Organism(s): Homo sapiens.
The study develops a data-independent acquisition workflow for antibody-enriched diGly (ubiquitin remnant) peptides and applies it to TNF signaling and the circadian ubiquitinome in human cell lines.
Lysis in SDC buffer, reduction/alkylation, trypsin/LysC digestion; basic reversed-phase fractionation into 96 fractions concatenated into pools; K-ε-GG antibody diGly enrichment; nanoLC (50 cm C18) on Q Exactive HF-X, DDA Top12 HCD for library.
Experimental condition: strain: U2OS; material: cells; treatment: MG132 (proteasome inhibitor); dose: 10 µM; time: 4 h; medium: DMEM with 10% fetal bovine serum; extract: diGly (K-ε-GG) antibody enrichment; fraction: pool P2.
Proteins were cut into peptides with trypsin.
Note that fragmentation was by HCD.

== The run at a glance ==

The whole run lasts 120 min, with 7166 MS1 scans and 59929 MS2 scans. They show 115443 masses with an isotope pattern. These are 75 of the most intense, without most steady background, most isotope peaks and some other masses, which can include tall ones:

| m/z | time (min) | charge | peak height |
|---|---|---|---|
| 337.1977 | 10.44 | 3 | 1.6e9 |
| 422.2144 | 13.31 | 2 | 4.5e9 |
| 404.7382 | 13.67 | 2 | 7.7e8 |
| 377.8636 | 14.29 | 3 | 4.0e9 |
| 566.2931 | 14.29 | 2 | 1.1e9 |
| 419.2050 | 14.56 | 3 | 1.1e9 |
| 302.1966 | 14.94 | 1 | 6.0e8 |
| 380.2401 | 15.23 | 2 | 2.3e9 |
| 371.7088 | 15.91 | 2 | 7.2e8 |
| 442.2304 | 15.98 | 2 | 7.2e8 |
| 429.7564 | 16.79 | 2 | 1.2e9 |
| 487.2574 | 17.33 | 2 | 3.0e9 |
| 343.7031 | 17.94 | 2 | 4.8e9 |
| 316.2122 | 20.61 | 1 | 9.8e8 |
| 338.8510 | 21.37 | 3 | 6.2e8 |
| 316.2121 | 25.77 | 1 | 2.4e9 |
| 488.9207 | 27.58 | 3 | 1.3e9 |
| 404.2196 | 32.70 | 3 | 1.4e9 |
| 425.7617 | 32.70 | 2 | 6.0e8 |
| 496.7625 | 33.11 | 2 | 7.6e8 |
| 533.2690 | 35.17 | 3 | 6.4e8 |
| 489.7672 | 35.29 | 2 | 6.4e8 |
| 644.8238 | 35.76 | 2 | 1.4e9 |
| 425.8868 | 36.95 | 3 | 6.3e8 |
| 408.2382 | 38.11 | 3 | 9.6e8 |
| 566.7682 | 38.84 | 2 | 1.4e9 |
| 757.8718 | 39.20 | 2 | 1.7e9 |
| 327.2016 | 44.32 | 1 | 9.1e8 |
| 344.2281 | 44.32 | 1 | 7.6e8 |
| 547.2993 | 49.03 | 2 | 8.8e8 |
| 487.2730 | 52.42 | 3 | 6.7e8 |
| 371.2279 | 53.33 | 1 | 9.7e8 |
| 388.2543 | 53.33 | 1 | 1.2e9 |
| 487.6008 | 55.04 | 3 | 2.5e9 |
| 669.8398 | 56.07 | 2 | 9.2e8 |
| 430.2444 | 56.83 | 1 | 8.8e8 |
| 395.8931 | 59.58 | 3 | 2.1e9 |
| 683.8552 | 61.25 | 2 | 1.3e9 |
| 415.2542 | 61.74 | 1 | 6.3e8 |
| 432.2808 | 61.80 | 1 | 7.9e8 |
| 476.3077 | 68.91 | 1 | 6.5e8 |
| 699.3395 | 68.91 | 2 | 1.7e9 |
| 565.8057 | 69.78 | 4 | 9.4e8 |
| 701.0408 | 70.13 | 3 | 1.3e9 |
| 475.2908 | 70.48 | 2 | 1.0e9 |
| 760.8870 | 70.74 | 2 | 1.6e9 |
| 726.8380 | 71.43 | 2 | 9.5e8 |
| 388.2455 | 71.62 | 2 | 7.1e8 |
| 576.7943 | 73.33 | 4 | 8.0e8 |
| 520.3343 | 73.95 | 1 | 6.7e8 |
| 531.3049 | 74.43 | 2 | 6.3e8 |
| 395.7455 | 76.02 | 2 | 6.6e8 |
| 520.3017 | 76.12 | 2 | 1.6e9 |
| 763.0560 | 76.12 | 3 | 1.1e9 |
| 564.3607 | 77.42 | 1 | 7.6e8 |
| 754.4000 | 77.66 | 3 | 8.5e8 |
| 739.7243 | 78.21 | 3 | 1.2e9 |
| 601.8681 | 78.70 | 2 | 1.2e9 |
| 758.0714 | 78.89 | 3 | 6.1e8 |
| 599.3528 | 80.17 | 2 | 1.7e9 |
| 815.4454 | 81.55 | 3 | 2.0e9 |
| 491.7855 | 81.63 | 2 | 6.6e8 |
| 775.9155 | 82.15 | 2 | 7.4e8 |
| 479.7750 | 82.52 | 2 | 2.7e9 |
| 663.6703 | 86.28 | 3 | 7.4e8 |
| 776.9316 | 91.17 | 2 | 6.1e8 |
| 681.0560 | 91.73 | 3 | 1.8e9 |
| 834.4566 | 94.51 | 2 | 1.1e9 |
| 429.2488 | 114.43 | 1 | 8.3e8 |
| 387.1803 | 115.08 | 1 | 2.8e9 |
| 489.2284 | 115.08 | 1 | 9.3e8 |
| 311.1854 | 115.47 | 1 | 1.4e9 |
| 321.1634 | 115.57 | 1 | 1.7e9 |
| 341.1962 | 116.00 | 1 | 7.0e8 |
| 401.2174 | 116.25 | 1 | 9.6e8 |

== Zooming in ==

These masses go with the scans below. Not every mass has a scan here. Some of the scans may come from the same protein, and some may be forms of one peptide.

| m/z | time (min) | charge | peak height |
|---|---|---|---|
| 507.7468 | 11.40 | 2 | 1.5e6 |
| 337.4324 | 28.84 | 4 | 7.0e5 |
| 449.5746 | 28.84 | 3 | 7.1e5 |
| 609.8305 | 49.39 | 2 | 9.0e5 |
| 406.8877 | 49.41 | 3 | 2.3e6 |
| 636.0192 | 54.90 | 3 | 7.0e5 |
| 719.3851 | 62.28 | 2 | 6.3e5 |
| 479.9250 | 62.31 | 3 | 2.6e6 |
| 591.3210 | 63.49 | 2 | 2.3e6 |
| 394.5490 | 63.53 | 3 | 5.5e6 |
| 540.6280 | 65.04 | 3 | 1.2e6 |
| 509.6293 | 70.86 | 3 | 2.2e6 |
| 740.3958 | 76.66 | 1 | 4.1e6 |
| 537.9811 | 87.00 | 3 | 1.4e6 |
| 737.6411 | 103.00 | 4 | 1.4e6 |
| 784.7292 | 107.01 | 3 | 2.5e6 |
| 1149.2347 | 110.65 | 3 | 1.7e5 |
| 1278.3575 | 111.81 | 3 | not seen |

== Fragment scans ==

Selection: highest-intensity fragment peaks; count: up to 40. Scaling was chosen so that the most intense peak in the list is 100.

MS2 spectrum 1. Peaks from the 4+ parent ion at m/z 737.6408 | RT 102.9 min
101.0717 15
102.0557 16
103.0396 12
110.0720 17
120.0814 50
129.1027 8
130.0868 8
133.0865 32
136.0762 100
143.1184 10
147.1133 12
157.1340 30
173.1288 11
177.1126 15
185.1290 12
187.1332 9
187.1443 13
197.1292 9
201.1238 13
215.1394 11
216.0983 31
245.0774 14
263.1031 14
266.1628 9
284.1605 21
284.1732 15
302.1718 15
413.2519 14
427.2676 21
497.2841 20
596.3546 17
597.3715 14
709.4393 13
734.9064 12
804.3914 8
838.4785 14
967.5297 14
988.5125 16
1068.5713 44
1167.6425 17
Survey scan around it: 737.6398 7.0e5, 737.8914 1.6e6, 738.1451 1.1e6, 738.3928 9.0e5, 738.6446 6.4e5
First choice: ALK[GG]GIFDEYSQITSLVTEEIVNVHK (99%)
Protein: Tyrosine-protein kinase Fer (FER, P16591)
Fragment matches:
- imm. Q, 101.0717
- imm. E, 102.0557
- imm. H, 110.0720
- imm. F, 120.0814
- y1-H2O, 129.1027
- y1-NH3, 130.0868
- imm. Y, 136.0762
- y1, 147.1133
- a2, 157.1340
- int. SL-CO, 173.1288
- b2, 185.1290
- int. IT-CO, 187.1443
- int. IT-H2O, 197.1292
- int. SL, 201.1238
- int. IT, 215.1394
- int. SQ, 216.0983
- int. DE, 245.0774
- int. FD, 263.1031
- y2-H2O, 266.1628
- int. ITS-H2O, 284.1605
- y2, 284.1732
- int. ITS, 302.1718
- int. LK[GG]G, 413.2519
- b3, 427.2676
- y4, 497.2841
- y5, 596.3546
- b5, 597.3715
- y6, 709.4393
- y13^2, 734.9064
- y7, 838.4785
- y8, 967.5297
- b8, 988.5125
- y9, 1068.5713
- y10, 1167.6425

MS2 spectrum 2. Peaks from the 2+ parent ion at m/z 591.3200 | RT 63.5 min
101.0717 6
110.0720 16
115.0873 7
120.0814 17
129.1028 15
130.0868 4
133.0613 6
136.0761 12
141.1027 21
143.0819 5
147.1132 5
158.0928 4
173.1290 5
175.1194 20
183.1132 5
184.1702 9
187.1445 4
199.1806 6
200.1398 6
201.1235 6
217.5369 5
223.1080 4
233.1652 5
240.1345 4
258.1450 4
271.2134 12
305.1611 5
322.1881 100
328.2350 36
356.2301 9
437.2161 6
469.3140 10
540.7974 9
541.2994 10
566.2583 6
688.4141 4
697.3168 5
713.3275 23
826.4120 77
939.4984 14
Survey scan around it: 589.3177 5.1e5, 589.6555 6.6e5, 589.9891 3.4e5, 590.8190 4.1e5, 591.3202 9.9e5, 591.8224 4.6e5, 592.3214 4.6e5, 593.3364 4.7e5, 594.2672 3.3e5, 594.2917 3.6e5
First choice: K[GG]ILFEDFR (99%)
Protein: Prolyl 3-hydroxylase OGFOD1 (OGFOD1, Q8N543)
Fragment matches:
- imm. F, 120.0814
- y1-NH3, 158.0928
- y1, 175.1194
- y2-NH3, 305.1611
- y2, 322.1881
- a2, 328.2350
- b2, 356.2301
- y3, 437.2161
- b3, 469.3140
- y4, 566.2583
- y5, 713.3275
- y6, 826.4120
- y7, 939.4984

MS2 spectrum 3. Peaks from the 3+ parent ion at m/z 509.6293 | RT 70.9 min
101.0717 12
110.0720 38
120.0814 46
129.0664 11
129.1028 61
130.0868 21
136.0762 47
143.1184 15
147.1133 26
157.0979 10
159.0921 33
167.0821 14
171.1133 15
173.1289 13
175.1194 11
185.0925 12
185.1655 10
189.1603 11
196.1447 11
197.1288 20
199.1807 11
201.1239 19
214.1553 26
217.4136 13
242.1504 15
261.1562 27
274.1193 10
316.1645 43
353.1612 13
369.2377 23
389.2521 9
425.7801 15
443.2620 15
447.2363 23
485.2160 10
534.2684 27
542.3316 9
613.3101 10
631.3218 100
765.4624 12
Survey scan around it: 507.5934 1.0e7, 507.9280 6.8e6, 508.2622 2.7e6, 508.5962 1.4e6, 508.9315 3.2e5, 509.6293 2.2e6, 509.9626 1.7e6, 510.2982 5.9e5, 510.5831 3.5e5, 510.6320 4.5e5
First choice: QIVK[GG]SLIPSWNK (99%)
Protein: Prolyl 3-hydroxylase OGFOD1 (OGFOD1, Q8N543)
Fragment matches:
- a1, 101.0717
- y1-H2O, 129.1028
- y1-NH3, 130.0868
- y1, 147.1133
- int. PS-CO, 157.0979
- imm. W, 159.0921
- int. PS-H2O, 167.0821
- int. SL-CO, 173.1289
- int. PS, 185.0925
- int. SL, 201.1239
- a2, 214.1553
- b2, 242.1504
- y2, 261.1562
- int. SW, 274.1193
- y5^2, 316.1645
- int. K[GG]SL, 443.2620
- y3, 447.2363
- int. PSWN, 485.2160
- y4, 534.2684
- int. IVK[GG]S, 542.3316
- y5-H2O, 613.3101
- y5, 631.3218
- b6-H2O, 765.4624

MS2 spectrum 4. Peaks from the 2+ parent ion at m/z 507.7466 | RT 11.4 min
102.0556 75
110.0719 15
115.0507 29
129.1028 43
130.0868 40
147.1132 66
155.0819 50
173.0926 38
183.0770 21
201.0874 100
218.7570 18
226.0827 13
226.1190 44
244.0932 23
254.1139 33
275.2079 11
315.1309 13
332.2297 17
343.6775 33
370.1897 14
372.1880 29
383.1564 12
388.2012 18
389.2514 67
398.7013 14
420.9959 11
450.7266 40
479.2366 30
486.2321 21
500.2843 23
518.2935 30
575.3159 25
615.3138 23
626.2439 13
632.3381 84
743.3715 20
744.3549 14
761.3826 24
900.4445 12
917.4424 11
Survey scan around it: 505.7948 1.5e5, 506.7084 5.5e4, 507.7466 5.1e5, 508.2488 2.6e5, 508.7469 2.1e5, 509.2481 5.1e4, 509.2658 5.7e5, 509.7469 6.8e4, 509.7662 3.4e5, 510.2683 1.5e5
First choice: [Gln->pyro-Glu]-QAAENEK[GG]K (99%)
Protein: Zinc transporter ZIP10 (SLC39A10, Q9ULF5)
Fragment matches:
- imm. E, 102.0556
- y1-H2O, 129.1028
- y1-NH3, 130.0868
- y1, 147.1132
- a2, 155.0819
- int. AE-CO, 173.0926
- b2, 183.0770
- int. AE, 201.0874
- int. EN-H2O, 226.0827
- a3, 226.1190
- int. EN, 244.0932
- b3, 254.1139
- int. AEN, 315.1309
- y5-H2O^2, 372.1880
- b4, 383.1564
- y2, 389.2514
- int. NEK[GG], 486.2321
- y3-H2O, 500.2843
- y3, 518.2935
- y4-NH3, 615.3138
- b6, 626.2439
- y4, 632.3381
- y5-H2O, 743.3715
- y5-NH3, 744.3549
- y5, 761.3826

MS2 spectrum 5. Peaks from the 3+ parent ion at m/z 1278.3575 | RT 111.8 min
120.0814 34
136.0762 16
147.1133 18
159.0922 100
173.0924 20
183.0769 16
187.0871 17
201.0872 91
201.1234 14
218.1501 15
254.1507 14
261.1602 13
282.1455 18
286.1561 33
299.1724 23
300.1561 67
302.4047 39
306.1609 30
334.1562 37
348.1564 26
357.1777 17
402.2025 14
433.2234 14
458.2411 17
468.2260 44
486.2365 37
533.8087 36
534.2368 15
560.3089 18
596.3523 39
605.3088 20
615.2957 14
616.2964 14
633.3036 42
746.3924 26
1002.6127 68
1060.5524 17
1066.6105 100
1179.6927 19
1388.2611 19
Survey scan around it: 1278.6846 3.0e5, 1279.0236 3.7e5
First choice: EAVWFLSNITAGNQQQVQAVIDAGLIPM[Oxidation]IIHQLAK (90%)
Protein: Importin subunit alpha-4 (KPNA3, O00505)
Fragment matches:
- imm. F, 120.0814
- y1, 147.1133
- imm. W, 159.0922
- a2, 173.0924
- b2-H2O, 183.0769
- b2, 201.0872
- y2-NH3, 201.1234
- y2, 218.1501
- int. FL, 261.1602
- b3-H2O, 282.1455
- int. VW, 286.1561
- int. VQA, 299.1724
- b3, 300.1561
- int. WF-CO, 306.1609
- int. WF, 334.1562
- int. IDAG, 357.1777
- int. VWF, 433.2234
- a4, 458.2411
- b4-H2O, 468.2260
- b4, 486.2365
- y9^2, 533.8087
- y5, 596.3523
- a5, 605.3088
- b5-H2O, 615.2957
- b5, 633.3036
- b6, 746.3924
- y9-CH4SO, 1002.6127
- b9, 1060.5524
- y9, 1066.6105
- y10, 1179.6927

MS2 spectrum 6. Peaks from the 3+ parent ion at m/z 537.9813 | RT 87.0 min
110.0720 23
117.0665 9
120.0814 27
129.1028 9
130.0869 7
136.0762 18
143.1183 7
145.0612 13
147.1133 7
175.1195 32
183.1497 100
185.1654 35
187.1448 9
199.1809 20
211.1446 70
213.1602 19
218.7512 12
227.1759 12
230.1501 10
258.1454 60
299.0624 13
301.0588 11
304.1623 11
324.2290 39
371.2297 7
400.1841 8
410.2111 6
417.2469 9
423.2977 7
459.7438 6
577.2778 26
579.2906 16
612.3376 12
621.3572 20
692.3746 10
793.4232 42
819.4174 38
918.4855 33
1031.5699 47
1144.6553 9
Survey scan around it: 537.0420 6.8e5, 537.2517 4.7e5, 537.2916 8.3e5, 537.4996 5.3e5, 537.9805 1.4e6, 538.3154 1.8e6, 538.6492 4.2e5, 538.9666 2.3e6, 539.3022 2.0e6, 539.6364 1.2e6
First choice: SGILPILVK[GG]C[Carbamidomethyl]LER (99%)
Protein: Importin subunit alpha-4 (KPNA3, O00505)
Fragment matches:
- a2, 117.0665
- b2, 145.0612
- y1, 175.1195
- a3, 230.1501
- b3, 258.1454
- y2, 304.1623
- int. ILP, 324.2290
- b4, 371.2297
- y5^2, 410.2111
- y3, 417.2469
- int. PILV, 423.2977
- y6^2, 459.7438
- y4, 577.2778
- y9^2, 621.3572
- y5, 819.4174
- y6, 918.4855
- y7, 1031.5699
- y8, 1144.6553

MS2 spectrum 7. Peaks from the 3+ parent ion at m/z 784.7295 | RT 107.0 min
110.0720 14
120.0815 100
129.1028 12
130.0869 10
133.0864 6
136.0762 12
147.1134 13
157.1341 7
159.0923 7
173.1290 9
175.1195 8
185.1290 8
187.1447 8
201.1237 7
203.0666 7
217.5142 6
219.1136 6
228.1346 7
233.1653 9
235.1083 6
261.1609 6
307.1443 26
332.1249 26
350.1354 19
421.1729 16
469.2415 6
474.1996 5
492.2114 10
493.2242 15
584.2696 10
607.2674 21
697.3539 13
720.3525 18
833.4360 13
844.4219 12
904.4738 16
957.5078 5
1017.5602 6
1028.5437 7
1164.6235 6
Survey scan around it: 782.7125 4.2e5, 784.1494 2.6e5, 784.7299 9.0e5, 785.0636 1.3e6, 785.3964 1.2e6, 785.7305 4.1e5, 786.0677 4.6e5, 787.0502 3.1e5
First choice: DSFAAPEK[GG]DIFLALLNWC[Carbamidomethyl]K (99%)
Protein: BTB/POZ domain-containing protein 9 (BTBD9, Q96Q07)
Fragment matches:
- imm. F, 120.0815
- y1-H2O, 129.1028
- y1-NH3, 130.0869
- y1, 147.1134
- int. LA-CO, 157.1341
- imm. W, 159.0923
- int. LA, 185.1290
- b2, 203.0666
- int. FA, 219.1136
- int. LN, 228.1346
- int. IF-CO, 233.1653
- int. SF, 235.1083
- int. IF, 261.1609
- y2, 307.1443
- b3-H2O, 332.1249
- b3, 350.1354
- b4, 421.1729
- int. PEK[GG], 469.2415
- b5-H2O, 474.1996
- b5, 492.2114
- y3, 493.2242
- int. PEK[GG]D, 584.2696
- y4, 607.2674
- int. PEK[GG]DI, 697.3539
- y5, 720.3525
- y6, 833.4360
- int. PEK[GG]DIF, 844.4219
- y7, 904.4738
- y15-H2O^2, 957.5078
- y8, 1017.5602
- y9, 1164.6235

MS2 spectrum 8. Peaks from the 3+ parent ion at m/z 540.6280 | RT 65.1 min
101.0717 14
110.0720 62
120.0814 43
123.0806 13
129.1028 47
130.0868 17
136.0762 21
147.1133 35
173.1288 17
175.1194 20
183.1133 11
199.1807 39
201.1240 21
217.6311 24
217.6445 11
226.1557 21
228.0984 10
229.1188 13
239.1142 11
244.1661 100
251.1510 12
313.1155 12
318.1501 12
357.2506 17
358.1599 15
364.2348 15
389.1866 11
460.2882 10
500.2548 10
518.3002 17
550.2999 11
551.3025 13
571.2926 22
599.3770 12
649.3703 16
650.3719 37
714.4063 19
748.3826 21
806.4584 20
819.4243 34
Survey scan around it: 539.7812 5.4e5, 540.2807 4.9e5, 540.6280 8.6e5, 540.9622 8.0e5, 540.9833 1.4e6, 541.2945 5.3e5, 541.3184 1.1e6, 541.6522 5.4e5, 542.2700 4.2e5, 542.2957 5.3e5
First choice: M[Oxidation]GLAISLVATEK[GG]EK (90%)
Protein: ATP-dependent RNA helicase DDX1 (DDX1, Q92499)
Fragment matches:
- y1-H2O, 129.1028
- y1-NH3, 130.0868
- y1, 147.1133
- b3, 318.1501
- b4, 389.1866
- y3, 518.3002
- b6-H2O, 571.2926
- y5, 748.3826
- y6, 819.4243

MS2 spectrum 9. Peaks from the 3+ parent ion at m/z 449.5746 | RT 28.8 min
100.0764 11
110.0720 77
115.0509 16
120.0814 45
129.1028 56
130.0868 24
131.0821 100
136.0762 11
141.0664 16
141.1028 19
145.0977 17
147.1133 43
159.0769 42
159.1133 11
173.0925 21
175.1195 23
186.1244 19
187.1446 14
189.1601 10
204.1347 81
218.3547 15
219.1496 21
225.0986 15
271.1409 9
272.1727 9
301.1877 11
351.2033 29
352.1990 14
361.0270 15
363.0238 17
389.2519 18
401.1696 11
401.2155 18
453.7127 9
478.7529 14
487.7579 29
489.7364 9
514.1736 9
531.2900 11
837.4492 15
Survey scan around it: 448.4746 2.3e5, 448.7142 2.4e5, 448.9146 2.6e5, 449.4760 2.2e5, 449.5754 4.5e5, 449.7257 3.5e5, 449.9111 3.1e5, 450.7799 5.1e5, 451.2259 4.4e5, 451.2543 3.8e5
First choice: SATLHSFDVK[GG]K (99%)
Protein: ATP-dependent RNA helicase DDX1 (DDX1, Q92499)
Fragment matches:
- imm. H, 110.0720
- imm. F, 120.0814
- y1-H2O, 129.1028
- y1-NH3, 130.0868
- a2, 131.0821
- b2-H2O, 141.0664
- int. AT-CO, 145.0977
- y1, 147.1133
- b2, 159.0769
- int. AT, 173.0925
- int. HS, 225.0986
- int. TLH, 352.1990
- y2, 389.2519
- y7-H2O^2, 478.7529
- y7^2, 487.7579
- y6, 837.4492

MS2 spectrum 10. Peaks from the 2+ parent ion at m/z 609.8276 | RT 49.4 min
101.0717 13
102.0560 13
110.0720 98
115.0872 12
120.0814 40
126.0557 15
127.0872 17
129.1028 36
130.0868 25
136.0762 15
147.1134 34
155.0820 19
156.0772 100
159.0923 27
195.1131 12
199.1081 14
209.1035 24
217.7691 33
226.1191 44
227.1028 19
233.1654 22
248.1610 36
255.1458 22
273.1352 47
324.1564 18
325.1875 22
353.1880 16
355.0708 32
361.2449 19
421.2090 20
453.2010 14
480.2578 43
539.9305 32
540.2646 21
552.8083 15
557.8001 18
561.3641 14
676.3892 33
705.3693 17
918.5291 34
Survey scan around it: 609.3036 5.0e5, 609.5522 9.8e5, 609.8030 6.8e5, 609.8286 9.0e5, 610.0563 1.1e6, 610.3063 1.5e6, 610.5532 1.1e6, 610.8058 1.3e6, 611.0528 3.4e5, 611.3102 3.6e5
First choice: NWK[GG]DSILTK (99%)
Protein: Calcium-transporting ATPase type 2C member 1 (ATP2C1, P98194)
Fragment matches:
- y1-H2O, 129.1028
- y1-NH3, 130.0868
- y1, 147.1134
- imm. W, 159.0923
- y2, 248.1610
- a2, 273.1352
- y3, 361.2449
- y8^2, 552.8083
- y5, 561.3641
- y6, 676.3892
- y7, 918.5291

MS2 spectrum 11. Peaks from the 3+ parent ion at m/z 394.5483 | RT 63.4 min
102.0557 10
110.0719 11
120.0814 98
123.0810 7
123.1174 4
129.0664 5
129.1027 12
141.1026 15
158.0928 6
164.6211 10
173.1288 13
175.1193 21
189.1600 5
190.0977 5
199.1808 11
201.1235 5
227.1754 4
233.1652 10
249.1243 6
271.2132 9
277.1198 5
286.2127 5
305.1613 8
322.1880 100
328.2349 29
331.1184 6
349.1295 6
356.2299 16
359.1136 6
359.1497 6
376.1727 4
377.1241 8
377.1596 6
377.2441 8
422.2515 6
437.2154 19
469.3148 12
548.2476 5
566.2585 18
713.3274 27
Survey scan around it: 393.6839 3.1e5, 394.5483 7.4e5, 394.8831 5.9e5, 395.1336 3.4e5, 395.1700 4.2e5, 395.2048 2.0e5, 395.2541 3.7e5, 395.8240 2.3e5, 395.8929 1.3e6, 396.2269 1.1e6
The same neutral mass as scan 2, in a different charge state and at about the same time. The peaks in common include scan 2's b2, b3, y1, y2, y3, y4 and y5.
First choice: K[GG]ILFEDFR (99%)
Protein: Prolyl 3-hydroxylase OGFOD1 (OGFOD1, Q8N543)
Fragment matches:
- imm. E, 102.0557
- imm. F, 120.0814
- y1-NH3, 158.0928
- y1, 175.1193
- int. IL-CO, 199.1808
- int. IL, 227.1754
- int. FE-CO, 249.1243
- int. FE, 277.1198
- y2-NH3, 305.1613
- y2, 322.1880
- a2, 328.2349
- b2, 356.2299
- y3, 437.2154
- b3, 469.3148
- y4-H2O, 548.2476
- y4, 566.2585
- y5, 713.3274

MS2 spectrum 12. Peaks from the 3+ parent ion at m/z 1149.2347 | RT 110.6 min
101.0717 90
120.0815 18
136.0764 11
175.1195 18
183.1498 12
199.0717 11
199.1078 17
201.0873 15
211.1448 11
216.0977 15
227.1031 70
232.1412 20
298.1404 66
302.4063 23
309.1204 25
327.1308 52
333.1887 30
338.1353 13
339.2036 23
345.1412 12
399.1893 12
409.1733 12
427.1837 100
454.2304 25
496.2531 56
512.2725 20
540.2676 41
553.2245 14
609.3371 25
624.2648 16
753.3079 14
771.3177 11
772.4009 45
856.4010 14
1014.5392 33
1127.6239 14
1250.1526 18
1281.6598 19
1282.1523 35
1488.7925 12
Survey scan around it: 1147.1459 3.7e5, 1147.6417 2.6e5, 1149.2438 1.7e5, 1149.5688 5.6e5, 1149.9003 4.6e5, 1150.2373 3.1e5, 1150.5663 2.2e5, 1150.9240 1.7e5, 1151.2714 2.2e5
First choice: ESQPEAEIPLQDTTAEAFTM[Oxidation]LLK[GG]YIYTGR (90%)
Protein: BTB/POZ domain-containing protein 9 (BTBD9, Q96Q07)
Fragment matches:
- imm. Q, 101.0717
- imm. F, 120.0815
- imm. Y, 136.0764
- y1, 175.1195
- b2-H2O, 199.0717
- y2, 232.1412
- int. PEA, 298.1404
- b3-H2O, 327.1308
- y3, 333.1887
- int. PLQ, 339.2036
- b3, 345.1412
- int. PEAE, 427.1837
- int. PLQD, 454.2304
- y4, 496.2531
- int. PEAEI, 540.2676
- b5-H2O, 553.2245
- y5, 609.3371
- b6-H2O, 624.2648
- b7-H2O, 753.3079
- b7, 771.3177
- y6, 772.4009
- y7, 1014.5392
- y8, 1127.6239
- y21^2, 1281.6598
- y21^2+i, 1282.1523
- y11, 1488.7925

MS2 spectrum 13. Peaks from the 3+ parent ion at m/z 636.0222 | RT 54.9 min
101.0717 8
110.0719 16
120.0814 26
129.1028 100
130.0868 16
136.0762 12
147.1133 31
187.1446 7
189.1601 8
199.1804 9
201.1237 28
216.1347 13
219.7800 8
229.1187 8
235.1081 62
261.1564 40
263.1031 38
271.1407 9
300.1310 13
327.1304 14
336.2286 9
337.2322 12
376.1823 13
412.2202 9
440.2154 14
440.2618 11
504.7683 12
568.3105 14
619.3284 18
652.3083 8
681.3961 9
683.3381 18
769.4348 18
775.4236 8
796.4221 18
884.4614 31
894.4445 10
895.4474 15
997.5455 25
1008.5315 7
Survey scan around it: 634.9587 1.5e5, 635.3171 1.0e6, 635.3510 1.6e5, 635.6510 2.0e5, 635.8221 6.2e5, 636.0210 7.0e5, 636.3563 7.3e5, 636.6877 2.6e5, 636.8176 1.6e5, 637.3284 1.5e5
First choice: DIKPDNLLLDSK[GG]GHVK (99%)
Protein: Serine/threonine-protein kinase 38 (STK38, Q15208)
Fragment matches:
- imm. H, 110.0719
- y1-H2O, 129.1028
- y1-NH3, 130.0868
- y1, 147.1133
- a2, 201.1237
- b2, 229.1187
- int. PDN, 327.1304
- int. PDNL, 440.2154
- y4, 440.2618
- b6, 683.3381
- y6, 769.4348
- y13^2, 775.4236
- b7, 796.4221
- y7, 884.4614
- y8, 997.5455

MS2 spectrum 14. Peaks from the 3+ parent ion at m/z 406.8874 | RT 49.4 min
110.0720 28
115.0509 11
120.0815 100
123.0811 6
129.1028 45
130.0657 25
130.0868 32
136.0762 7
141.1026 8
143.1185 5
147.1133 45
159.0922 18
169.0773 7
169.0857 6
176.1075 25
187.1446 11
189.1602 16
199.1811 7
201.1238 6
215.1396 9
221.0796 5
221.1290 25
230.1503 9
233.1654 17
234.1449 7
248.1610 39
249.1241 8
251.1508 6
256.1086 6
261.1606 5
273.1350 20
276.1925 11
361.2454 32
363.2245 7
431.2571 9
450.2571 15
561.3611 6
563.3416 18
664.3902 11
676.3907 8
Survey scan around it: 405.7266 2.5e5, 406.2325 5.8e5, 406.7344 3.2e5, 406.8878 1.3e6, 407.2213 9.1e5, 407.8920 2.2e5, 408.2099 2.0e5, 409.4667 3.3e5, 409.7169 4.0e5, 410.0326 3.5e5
Same neutral mass as scan 10, at another charge and at about the same time. Recurring here: scan 10's y1, y2, y3, y5 and y6.
First choice: NWK[GG]DSILTK (99%)
Protein: Calcium-transporting ATPase type 2C member 1 (ATP2C1, P98194)
Fragment matches:
- y1-H2O, 129.1028
- y1-NH3, 130.0868
- y1, 147.1133
- imm. W, 159.0922
- y2-H2O, 230.1503
- y2, 248.1610
- a2, 273.1350
- y3, 361.2454
- y5, 561.3611
- y6, 676.3907

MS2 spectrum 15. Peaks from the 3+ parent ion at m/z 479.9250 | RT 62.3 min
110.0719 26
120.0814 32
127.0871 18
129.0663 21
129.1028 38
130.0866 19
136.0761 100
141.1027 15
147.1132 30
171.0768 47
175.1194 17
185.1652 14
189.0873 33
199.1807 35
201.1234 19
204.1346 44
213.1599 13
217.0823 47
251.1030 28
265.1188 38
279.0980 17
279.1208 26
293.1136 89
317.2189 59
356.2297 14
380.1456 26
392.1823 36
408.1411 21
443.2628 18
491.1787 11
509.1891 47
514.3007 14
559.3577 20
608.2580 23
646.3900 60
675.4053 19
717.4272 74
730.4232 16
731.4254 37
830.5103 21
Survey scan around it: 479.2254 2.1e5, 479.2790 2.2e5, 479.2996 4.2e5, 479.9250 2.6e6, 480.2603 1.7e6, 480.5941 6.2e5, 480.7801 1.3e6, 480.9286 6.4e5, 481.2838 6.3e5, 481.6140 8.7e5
First choice: TDYEVLASK[GG]LGK (99%)
Protein: Diacylglycerol kinase epsilon (DGKE, P52429)
Fragment matches:
- y1-H2O, 129.1028
- y1-NH3, 130.0866
- imm. Y, 136.0761
- y1, 147.1132
- int. VL-CO, 185.1652
- a2, 189.0873
- y2, 204.1346
- int. VL, 213.1599
- b2, 217.0823
- int. DY-CO, 251.1030
- int. YE-CO, 265.1188
- int. DY, 279.0980
- int. YE, 293.1136
- y3, 317.2189
- int. K[GG]L, 356.2297
- b3, 380.1456
- int. YEV, 392.1823
- int. DYE, 408.1411
- int. SK[GG]L, 443.2628
- b4-H2O, 491.1787
- b4, 509.1891
- int. LASK[GG], 514.3007
- y4, 559.3577
- b5, 608.2580
- y5, 646.3900
- y6, 717.4272
- y7, 830.5103

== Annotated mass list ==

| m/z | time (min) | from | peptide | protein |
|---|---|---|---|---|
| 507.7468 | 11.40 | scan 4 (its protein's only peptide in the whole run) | [Gln->pyro-Glu]-QAAENEK[GG]K | SLC39A10 (rests on one peptide) |
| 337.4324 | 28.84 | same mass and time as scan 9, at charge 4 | SATLHSFDVK[GG]K | DDX1 |
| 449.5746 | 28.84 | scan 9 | SATLHSFDVK[GG]K | DDX1 |
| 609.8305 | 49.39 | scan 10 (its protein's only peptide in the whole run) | NWK[GG]DSILTK | ATP2C1 (rests on one peptide) |
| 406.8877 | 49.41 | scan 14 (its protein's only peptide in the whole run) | NWK[GG]DSILTK | ATP2C1 (rests on one peptide) |
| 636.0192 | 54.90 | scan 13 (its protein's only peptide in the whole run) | DIKPDNLLLDSK[GG]GHVK | STK38 (rests on one peptide) |
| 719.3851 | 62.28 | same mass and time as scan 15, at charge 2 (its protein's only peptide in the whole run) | TDYEVLASK[GG]LGK | DGKE (rests on one peptide) |
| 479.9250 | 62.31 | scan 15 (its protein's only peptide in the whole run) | TDYEVLASK[GG]LGK | DGKE (rests on one peptide) |
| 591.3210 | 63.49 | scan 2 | K[GG]ILFEDFR | OGFOD1 |
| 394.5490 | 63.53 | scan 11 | K[GG]ILFEDFR | OGFOD1 |
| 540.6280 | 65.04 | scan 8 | M[Oxidation]GLAISLVATEK[GG]EK | DDX1 |
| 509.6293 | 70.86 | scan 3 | QIVK[GG]SLIPSWNK | OGFOD1 |
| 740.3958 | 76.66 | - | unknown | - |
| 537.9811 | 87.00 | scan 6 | SGILPILVK[GG]C[Carbamidomethyl]LER | KPNA3 |
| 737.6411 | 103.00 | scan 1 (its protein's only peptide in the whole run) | ALK[GG]GIFDEYSQITSLVTEEIVNVHK | FER (rests on one peptide) |
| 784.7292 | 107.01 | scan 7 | DSFAAPEK[GG]DIFLALLNWC[Carbamidomethyl]K | BTBD9 |
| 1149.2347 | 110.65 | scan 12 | ESQPEAEIPLQDTTAEAFTM[Oxidation]LLK[GG]YIYTGR | BTBD9 |
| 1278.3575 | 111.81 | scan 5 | EAVWFLSNITAGNQQQVQAVIDAGLIPM[Oxidation]IIHQLAK | KPNA3 |

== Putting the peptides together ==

- Scans 2, 3 and 11: 2 peptides of Prolyl 3-hydroxylase OGFOD1 (OGFOD1, Q8N543). These scans cover residues 117-124 and 195-206 of its 542 residues.
- Scans 5 and 6: 2 peptides of Importin subunit alpha-4 (KPNA3, O00505). These scans cover residues 113-125 and 345-379 of its 521 residues.
- Scans 7 and 12: 2 peptides of BTB/POZ domain-containing protein 9 (BTBD9, Q96Q07). These scans cover residues 71-99 and 193-211 of its 612 residues.
- Scans 8 and 9: 2 peptides of ATP-dependent RNA helicase DDX1 (DDX1, Q92499). These scans cover residues 407-417 and 612-625 of its 740 residues.